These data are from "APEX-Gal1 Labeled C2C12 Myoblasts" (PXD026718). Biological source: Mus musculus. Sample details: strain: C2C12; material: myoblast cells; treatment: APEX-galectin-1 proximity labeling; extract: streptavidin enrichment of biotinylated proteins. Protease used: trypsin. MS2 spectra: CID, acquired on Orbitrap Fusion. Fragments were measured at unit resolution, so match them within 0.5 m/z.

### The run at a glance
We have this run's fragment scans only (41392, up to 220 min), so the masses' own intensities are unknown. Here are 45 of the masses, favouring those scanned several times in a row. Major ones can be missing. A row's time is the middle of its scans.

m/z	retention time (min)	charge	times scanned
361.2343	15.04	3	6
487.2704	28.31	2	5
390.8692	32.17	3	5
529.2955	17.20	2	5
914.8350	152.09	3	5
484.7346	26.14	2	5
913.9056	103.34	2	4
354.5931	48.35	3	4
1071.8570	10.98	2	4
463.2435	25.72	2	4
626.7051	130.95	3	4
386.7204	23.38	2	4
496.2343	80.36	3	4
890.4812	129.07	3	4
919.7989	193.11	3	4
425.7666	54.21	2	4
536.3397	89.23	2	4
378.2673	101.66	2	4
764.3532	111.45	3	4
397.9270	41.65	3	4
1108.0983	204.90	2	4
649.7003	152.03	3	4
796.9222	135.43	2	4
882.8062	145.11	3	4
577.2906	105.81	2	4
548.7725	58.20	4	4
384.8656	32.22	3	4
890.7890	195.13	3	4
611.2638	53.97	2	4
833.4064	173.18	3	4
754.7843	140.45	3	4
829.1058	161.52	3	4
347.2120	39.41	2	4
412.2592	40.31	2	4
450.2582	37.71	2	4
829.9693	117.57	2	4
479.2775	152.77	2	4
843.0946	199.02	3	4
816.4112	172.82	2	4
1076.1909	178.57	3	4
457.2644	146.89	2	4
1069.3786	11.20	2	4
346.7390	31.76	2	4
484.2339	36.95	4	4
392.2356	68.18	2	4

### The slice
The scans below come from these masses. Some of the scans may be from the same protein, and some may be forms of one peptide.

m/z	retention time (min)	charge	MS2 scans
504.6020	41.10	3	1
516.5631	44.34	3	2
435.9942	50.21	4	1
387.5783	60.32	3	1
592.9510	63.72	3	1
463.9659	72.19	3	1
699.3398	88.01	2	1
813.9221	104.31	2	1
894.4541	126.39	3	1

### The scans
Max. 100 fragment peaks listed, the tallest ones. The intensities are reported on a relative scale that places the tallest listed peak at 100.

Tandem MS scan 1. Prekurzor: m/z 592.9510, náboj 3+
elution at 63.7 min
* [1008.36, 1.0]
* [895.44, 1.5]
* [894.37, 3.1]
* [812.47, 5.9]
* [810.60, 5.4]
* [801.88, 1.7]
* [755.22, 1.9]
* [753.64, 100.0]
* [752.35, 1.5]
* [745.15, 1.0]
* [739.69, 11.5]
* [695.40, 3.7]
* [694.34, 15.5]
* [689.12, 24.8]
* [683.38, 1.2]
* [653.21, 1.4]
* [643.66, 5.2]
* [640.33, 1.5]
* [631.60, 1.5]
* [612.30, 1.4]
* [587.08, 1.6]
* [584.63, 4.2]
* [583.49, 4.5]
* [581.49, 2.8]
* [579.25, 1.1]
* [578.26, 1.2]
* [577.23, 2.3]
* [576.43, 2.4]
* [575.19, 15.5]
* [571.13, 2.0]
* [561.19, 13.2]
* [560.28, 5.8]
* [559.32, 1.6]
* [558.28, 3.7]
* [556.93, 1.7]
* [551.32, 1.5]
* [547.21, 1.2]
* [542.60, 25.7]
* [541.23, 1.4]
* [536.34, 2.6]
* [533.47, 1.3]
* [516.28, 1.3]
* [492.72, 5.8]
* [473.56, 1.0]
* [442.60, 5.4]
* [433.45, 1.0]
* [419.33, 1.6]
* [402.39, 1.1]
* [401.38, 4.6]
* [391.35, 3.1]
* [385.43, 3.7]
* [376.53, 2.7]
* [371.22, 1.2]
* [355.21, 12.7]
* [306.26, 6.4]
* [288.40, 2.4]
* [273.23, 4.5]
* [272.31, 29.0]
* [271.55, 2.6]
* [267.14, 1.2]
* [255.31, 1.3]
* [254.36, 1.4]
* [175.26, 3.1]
What each peak is: y1 (175.26) | y2 (272.31) | y6++ (385.43) | y3 (401.38) | y3 iso1 (402.39) | y7++ (442.60) | y9++ (542.60) | y11++ (643.66) | b10++ (689.12) | b4 (694.34) | b4 iso1 (695.40) | b11++ (753.64) | b6 (894.37) | b6 iso1 (895.44)
ID: [+229.1629]-FDSDAENPRDEPR (very strong, 99%)

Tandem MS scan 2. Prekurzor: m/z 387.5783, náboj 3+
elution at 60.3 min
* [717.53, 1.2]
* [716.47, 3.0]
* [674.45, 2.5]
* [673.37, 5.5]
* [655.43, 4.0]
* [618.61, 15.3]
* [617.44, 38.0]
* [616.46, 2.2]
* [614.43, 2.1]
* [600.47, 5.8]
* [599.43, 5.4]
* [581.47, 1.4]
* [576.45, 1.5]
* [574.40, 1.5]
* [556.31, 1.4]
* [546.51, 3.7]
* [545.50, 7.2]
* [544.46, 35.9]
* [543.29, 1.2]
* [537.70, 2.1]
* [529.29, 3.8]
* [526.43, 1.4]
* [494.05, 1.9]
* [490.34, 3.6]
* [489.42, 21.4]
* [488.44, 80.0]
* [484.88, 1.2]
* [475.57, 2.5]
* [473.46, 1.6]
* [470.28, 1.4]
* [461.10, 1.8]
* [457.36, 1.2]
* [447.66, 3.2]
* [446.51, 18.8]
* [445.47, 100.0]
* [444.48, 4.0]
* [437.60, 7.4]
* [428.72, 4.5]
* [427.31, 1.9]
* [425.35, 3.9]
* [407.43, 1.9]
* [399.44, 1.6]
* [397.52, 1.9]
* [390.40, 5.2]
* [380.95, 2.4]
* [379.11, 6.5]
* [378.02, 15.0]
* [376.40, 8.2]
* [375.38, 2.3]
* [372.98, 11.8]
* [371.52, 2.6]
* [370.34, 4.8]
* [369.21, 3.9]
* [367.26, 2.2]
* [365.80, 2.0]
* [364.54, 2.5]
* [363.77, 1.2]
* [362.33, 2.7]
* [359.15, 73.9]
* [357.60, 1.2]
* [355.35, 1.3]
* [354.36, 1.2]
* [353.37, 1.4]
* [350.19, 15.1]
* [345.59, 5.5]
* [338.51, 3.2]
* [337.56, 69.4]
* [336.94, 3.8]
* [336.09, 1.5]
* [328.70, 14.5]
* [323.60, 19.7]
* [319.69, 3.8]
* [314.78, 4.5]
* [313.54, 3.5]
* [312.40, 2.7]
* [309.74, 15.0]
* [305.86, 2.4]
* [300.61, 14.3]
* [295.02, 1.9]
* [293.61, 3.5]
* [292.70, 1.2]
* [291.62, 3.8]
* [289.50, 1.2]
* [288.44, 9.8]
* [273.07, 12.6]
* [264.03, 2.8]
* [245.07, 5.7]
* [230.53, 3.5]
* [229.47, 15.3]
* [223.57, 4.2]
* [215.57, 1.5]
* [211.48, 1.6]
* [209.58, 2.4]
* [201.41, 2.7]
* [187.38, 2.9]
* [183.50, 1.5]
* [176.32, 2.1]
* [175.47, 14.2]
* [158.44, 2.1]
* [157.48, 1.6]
What each peak is: b3++ (273.07) | y2 (288.44) | b4++ (337.56) | y6++ (359.15) | b5-H2O++ (378.02) | b2 (445.47) | b2 iso1 (446.51) | y4 (488.44) | y4 iso1 (489.42) | b3 (544.46) | b3 iso1 (545.50) | y5 (617.44) | y5 iso1 (618.61) | y6 (716.47) | y6 iso1 (717.53)
ID: SK[+229.1629]VEVTLR (strong, 95%)

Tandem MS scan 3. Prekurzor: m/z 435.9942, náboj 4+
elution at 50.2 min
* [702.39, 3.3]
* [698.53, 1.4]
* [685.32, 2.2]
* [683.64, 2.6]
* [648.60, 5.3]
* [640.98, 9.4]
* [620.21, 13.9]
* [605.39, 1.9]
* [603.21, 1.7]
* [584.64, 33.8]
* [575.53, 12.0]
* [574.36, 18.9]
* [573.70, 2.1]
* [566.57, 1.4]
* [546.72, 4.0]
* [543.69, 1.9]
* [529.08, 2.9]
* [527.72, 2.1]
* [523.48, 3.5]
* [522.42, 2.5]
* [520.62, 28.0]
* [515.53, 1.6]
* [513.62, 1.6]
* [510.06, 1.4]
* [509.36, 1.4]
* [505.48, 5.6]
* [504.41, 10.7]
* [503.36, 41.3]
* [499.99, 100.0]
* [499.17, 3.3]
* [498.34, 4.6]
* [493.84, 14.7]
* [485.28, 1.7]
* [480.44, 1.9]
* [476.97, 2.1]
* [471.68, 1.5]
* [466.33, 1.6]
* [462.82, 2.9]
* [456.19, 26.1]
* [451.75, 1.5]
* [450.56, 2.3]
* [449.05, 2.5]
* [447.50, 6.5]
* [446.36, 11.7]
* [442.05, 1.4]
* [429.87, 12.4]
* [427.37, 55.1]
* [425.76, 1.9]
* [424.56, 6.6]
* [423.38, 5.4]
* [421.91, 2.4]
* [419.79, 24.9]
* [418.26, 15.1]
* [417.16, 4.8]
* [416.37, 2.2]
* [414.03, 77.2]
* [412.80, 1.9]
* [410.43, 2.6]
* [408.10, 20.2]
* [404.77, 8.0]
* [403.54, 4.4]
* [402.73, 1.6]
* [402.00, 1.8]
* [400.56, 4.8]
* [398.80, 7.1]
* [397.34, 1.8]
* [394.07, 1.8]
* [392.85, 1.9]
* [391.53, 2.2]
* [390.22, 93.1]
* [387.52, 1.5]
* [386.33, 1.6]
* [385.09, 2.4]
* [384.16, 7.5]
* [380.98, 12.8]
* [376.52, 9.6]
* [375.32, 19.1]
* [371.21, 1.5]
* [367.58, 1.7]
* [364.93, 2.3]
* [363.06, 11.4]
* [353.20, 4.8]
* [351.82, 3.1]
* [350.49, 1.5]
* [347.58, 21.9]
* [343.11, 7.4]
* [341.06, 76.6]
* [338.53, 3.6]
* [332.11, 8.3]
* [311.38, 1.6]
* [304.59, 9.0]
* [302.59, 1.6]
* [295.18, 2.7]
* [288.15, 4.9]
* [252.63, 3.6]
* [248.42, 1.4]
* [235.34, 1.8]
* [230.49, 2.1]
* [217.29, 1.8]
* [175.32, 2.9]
What each peak is: y1 (175.32) | b2++ (363.06) | y3 (375.32) | b5+++ (390.22) | b6+++ (414.03) | y4 (446.36) | b3++ (456.19) | y5 (503.36) | y5 iso1 (504.41) | b4++ (520.62) | y6 (574.36) | b5++ (584.64) | b6++ (620.21) | y7 (702.39)
ID: [+229.1629]-HK[+229.1629]WEQAGAAER (very strong, 99%)

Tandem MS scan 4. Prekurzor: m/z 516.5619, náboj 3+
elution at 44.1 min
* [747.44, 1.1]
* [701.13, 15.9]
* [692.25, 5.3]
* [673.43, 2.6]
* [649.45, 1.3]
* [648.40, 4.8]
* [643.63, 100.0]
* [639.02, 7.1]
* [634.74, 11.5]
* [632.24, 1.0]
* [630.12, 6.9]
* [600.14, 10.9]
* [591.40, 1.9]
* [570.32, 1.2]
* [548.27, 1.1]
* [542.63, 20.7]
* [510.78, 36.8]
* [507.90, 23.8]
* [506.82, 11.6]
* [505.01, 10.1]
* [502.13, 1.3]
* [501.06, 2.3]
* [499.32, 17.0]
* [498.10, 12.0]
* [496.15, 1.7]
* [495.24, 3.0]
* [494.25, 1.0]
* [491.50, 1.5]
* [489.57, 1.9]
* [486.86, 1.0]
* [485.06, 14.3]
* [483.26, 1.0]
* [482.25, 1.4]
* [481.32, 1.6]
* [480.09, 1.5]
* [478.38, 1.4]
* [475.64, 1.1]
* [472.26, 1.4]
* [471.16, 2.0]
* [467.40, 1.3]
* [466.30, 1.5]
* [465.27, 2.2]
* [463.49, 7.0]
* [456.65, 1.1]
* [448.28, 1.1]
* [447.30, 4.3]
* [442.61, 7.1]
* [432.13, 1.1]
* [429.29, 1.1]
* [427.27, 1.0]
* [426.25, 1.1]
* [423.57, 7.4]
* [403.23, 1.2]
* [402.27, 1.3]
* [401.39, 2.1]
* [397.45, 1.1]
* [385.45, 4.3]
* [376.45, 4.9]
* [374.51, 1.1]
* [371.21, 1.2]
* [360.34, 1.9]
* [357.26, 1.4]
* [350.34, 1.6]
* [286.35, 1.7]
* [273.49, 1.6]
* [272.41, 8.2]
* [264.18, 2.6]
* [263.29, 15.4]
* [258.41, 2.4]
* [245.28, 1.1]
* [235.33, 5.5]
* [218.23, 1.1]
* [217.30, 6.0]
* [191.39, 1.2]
Relative to scan 1, this peptide measures about 229.17 Da lighter. Recurring here: that scan's y2, y3, y6++, y9++ and y11++. Moved by the same mass, divided by the ion's charge: that scan's b4 to 465.27, b11++ to 639.02.
What each peak is: b2 (263.29) | y2 (272.41) | y6++ (385.45) | y3 (401.39) | b4-H2O (447.30) | b4-H2O iso1 (448.28) | b4 (465.27) | y4-NH3 (499.32) | y8++ (506.82) | b9-H2O++ (507.90) | p-H2O+++ (510.78) | y9++ (542.63) | y10++ (600.14) | y11-NH3++ or y11-H2O++ (634.74) | b11++ (639.02) | y11++ (643.63) | y12++ (701.13)
ID: FDSDAENPRDEPR (very strong, 99%)

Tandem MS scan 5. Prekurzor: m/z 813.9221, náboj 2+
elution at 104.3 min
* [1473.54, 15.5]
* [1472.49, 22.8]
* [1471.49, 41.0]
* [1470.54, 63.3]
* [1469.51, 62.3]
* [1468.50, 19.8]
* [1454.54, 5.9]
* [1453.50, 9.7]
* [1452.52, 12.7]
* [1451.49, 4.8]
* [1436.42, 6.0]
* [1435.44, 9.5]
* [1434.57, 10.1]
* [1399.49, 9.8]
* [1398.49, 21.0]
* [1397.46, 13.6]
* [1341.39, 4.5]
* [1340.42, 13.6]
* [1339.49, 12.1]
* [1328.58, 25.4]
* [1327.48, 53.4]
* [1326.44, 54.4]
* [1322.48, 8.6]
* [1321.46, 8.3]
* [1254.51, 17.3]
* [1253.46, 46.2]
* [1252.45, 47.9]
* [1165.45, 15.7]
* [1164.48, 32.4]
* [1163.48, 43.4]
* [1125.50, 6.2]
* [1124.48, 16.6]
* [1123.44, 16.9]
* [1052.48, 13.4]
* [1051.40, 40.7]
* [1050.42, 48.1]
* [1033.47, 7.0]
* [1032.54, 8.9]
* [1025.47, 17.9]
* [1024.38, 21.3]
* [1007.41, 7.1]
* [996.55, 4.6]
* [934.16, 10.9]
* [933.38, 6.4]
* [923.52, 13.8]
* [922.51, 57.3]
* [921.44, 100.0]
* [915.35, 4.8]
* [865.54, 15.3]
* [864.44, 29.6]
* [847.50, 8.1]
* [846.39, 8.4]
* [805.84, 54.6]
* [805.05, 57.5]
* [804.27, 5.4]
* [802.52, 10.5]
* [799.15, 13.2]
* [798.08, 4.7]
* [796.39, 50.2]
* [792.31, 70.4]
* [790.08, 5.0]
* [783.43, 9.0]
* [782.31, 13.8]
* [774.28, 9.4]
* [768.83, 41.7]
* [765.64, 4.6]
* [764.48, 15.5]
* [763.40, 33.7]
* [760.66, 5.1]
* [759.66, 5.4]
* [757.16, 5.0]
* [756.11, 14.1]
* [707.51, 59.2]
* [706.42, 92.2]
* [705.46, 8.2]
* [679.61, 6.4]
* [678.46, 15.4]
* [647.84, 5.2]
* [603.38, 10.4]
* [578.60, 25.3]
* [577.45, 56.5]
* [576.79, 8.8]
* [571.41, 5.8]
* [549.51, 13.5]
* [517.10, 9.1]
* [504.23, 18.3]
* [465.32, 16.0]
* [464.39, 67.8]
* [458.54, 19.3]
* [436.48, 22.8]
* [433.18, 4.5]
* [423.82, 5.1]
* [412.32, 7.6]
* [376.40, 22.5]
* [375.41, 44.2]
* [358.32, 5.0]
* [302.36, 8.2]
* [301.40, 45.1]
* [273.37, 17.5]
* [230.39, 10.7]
What each peak is: a1 (273.37) | b1 (301.40) | y3-NH3 (358.32) | y3 (375.41) | y7-H2O++ (423.82) | a2 (436.48) | b2 (464.39) | b2 iso1 (465.32) | y4 (504.23) | a3 (549.51) | b3 (577.45) | b3 iso1 (578.60) | y5 (603.38) | a4 (678.46) | b4 (706.42) | y6 or b5 (763.40) | p-H2O++ (805.05) | b6-H2O or y7-H2O (846.39) | y7 or b6 (864.44) | y8 (921.44) | y8 iso1 (922.51) | a7 (996.55) | b7 (1024.38) | y9-H2O (1032.54) | y9 (1050.42) | y9 iso1 (1051.40) | b8 (1123.44) | y10 (1163.48) | y10 iso1 (1164.48) | b9 (1252.45) | b9 iso1 (1253.46) | y11 (1326.44) | y11 iso1 (1327.48) | b10 (1339.49)
ID: [+229.1629]-AYLEGTC[+57.0215]VESLR (very strong, 99%)

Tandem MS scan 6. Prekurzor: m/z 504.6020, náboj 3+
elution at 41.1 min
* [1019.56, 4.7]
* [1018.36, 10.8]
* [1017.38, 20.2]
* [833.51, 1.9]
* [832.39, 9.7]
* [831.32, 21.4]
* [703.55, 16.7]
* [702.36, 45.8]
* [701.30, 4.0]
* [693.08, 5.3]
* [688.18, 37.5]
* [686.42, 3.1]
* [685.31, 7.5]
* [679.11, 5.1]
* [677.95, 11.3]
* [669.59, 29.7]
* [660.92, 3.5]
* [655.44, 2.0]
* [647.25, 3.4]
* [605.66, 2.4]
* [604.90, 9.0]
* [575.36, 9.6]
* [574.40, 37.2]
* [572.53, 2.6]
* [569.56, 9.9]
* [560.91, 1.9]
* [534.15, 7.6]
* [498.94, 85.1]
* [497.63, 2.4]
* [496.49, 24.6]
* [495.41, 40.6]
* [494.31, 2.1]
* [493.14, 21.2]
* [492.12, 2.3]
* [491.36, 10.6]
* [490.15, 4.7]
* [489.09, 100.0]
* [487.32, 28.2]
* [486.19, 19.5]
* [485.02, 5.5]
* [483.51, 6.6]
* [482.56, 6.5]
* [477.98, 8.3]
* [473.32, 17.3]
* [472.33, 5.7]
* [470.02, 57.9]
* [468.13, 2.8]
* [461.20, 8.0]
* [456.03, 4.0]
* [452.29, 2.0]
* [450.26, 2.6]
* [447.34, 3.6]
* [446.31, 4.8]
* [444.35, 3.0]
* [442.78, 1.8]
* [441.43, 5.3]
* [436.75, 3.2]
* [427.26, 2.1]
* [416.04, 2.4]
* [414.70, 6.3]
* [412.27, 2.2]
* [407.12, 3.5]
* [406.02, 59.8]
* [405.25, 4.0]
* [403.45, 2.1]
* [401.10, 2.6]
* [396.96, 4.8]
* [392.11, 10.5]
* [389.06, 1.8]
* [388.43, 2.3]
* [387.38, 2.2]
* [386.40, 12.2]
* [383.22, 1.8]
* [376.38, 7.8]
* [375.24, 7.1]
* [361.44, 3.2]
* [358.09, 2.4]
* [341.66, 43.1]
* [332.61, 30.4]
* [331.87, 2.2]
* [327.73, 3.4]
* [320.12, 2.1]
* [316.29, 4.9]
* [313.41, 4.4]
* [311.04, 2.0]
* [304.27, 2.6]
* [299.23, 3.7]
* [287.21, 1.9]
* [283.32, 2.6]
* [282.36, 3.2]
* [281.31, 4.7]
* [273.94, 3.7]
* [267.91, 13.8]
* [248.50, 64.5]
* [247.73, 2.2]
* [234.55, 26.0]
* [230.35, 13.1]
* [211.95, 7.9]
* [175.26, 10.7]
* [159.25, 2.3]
Relative to scan 3, this peptide measures about 229.16 Da lighter. Recurring here: that scan's y1, y3, y4, y6 and y7. Moved by the same mass, divided by the ion's charge: that scan's b2++ to 248.50, b3++ to 341.66, b4++ to 406.02, b5++ to 470.02.
What each peak is: y1 (175.26) | b2++ (248.50) | y2 (304.27) | b3++ (341.66) | y3 (375.24) | b4++ (406.02) | y4 (446.31) | b5++ (470.02) | y5-NH3 (486.19) | b2 (495.41) | p-H2O+++ (498.94) | b8++ (569.56) | y6 (574.40) | y6 iso1 (575.36) | b9++ (604.90) | b10++ (669.59) | y10++ (688.18) | y7 (702.36) | y7 iso1 (703.55) | y8 (831.32) | y8 iso1 (832.39) | y9 (1017.38) | y9 iso1 (1018.36)
ID: HK[+229.1629]WEQAGAAER (very strong, 99%)

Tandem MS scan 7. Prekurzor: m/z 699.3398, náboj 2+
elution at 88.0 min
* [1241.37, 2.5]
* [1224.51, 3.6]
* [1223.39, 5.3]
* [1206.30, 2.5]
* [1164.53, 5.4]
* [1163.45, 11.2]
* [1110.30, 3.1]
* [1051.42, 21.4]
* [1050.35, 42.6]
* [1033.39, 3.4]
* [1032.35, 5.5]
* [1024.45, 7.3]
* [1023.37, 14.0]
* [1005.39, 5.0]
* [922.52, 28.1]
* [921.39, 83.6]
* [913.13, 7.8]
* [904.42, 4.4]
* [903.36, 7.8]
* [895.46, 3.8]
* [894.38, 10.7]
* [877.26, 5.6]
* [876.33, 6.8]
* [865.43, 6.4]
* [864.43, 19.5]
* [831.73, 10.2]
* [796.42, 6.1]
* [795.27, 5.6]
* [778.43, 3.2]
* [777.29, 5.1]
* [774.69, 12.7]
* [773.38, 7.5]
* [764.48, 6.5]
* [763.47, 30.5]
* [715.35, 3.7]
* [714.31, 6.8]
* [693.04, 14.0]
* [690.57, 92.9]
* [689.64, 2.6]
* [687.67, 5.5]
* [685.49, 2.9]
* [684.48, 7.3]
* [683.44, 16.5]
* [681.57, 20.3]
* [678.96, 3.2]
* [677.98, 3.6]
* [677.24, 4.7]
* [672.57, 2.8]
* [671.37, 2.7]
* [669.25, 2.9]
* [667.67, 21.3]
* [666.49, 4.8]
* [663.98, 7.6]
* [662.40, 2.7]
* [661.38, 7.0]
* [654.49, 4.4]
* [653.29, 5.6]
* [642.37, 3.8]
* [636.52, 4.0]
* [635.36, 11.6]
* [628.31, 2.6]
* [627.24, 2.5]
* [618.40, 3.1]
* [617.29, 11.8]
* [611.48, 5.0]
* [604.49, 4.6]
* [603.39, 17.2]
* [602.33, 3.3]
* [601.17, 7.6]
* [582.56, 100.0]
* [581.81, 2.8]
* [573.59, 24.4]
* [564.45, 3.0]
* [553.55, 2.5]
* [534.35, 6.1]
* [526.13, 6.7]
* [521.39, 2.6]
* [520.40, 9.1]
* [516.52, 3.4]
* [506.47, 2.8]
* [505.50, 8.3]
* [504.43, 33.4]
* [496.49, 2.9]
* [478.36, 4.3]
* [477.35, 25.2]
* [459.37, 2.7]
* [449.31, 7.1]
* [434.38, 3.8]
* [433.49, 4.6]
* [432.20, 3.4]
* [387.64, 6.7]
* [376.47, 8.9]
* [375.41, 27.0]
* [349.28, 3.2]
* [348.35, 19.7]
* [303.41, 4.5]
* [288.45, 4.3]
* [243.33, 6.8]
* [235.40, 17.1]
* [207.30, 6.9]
Compared with scan 5, the neutral mass is about 229.16 Da lighter. Recurring here: scan 5's y3, y4, y5, y8, y9 and y10. Moved by the same mass: that scan's b2 to 235.40, b3 to 348.35, b4 to 477.35, b7 to 795.27, b8 to 894.38.
What each peak is: a2 (207.30) | b2 (235.40) | y2 (288.45) | b3 (348.35) | y3 (375.41) | y3 iso1 (376.47) | a4 (449.31) | b4-H2O (459.37) | b4 (477.35) | b4 iso1 (478.36) | y4 (504.43) | y4 iso1 (505.50) | b5 (534.35) | y10-H2O++ (573.59) | y10++ (582.56) | y5 (603.39) | y5 iso1 (604.49) | b6-H2O (617.29) | b6-H2O iso1 (618.40) | b6 (635.36) | b6 iso1 (636.52) | p-H2O++ (690.57) | y6 (763.47) | y6 iso1 (764.48) | b7-H2O (777.29) | b7-H2O iso1 (778.43) | b7 (795.27) | y7 (864.43) | y7 iso1 (865.43) | b8 (894.38) | b8 iso1 (895.46) | y8 (921.39) | y8 iso1 (922.52) | b9-H2O (1005.39) | b9 (1023.37) | b9 iso1 (1024.45) | y9 (1050.35) | y9 iso1 (1051.42) | y10 (1163.45) | y10 iso1 (1164.53)
ID: AYLEGTC[+57.0215]VESLR (very strong, 99%)

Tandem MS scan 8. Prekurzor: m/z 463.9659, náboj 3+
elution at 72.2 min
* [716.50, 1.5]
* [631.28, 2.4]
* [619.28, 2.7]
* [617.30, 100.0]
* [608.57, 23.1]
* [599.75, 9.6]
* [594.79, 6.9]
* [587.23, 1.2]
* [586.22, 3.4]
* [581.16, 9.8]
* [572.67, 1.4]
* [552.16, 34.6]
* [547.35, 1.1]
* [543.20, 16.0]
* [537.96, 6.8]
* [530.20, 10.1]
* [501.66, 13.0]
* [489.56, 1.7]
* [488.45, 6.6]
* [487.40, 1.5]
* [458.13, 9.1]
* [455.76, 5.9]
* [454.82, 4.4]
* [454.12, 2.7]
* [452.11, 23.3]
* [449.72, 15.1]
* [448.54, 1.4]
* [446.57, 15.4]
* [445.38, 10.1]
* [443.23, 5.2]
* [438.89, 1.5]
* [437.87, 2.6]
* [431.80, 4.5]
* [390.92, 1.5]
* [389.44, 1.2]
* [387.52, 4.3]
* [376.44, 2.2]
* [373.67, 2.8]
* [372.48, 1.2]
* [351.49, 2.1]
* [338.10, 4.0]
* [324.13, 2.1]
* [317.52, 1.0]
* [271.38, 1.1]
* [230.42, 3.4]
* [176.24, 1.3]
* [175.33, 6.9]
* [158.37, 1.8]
Against scan 2, the neutral mass is about 229.16 Da heavier. Shared peaks include scan 2's y4 and y5. Shifted by that mass, divided by the ion's charge: scan 2's b3++ to 387.52, b4++ to 452.11.
What each peak is: y1 (175.33) | b3++ (387.52) | b4++ (452.11) | p-H2O+++ (458.13) | y4 (488.45) | y4 iso1 (489.56) | b5++ (501.66) | b6-H2O++ (543.20) | b6++ (552.16) | b7-H2O++ (599.75) | b7++ (608.57) | y5 (617.30)
ID: [+229.1629]-SK[+229.1629]VEVTLR (very strong, 99%)

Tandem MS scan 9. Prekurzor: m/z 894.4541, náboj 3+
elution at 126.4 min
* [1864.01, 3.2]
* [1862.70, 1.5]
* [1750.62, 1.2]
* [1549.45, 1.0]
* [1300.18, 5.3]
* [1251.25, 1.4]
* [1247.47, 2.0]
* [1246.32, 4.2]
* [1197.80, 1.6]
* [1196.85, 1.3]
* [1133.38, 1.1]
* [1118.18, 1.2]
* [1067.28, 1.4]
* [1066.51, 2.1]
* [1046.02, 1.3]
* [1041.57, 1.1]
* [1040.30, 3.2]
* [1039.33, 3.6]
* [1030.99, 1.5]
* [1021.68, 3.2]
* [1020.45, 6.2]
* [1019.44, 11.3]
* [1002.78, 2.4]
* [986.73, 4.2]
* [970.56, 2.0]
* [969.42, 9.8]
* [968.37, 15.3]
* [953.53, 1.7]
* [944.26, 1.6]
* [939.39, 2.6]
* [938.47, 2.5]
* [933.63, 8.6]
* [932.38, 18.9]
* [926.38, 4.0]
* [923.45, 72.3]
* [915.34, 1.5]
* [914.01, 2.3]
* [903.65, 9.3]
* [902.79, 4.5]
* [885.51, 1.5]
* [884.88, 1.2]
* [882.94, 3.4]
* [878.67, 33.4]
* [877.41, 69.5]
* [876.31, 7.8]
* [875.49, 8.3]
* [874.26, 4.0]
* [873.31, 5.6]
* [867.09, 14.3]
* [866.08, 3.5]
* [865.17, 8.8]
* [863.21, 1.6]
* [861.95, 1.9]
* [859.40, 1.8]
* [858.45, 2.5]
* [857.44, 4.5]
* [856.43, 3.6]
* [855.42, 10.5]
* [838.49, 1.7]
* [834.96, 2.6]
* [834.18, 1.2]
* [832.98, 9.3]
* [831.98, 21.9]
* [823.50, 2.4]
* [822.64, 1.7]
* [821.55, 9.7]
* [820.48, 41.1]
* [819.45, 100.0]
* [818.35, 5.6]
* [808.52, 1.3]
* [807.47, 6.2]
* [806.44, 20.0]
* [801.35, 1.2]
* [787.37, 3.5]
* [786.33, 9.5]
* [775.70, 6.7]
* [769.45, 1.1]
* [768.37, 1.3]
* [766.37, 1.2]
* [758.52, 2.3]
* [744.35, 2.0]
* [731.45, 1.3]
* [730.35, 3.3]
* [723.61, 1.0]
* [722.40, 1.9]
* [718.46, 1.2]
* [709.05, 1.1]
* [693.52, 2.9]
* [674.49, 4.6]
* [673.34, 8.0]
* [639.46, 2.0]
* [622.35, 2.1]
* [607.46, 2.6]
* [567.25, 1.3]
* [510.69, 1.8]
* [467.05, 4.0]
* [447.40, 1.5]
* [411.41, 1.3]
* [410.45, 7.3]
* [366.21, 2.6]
What each peak is: y3 (607.46) | b4 (622.35) | b6 (806.44) | b6 iso1 (807.47) | y5 (819.45) | y5 iso1 (820.48) | b15++ (831.98) | b16++ (875.49) | b7 (877.41) | y15++ (902.79) | b17-H2O++ (923.45) | y6 (932.38) | y16++ (938.47) | y7 (1019.44) | y7 iso1 (1020.45)
ID: [+229.1629]-GGDYALAPGSQTSDLSLPDC[+57.0215]K[+229.1629]A (very strong, 99%)

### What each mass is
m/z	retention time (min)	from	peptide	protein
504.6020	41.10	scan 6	HK[+229.1629]WEQAGAAER	H2-D1 (or a close relative)
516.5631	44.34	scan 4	FDSDAENPRDEPR	H2-D1
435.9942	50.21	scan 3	[+229.1629]-HK[+229.1629]WEQAGAAER	H2-D1 (or a close relative)
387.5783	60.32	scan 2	SK[+229.1629]VEVTLR	H2-D1
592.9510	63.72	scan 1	[+229.1629]-FDSDAENPRDEPR	H2-D1
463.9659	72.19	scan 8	[+229.1629]-SK[+229.1629]VEVTLR	H2-D1
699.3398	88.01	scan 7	AYLEGTC[+57.0215]VESLR	a variant or close relative of H2-D1
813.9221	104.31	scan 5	[+229.1629]-AYLEGTC[+57.0215]VESLR	a variant or close relative of H2-D1
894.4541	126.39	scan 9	[+229.1629]-GGDYALAPGSQTSDLSLPDC[+57.0215]K[+229.1629]A	a variant or close relative of H2-D1

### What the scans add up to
- Scans 1, 2, 3, 4, 5, 6, 7, 8 and 9: 5 peptides of H-2 class I histocompatibility antigen, D-K alpha chain (H2-D1, P14426) or of its close relatives.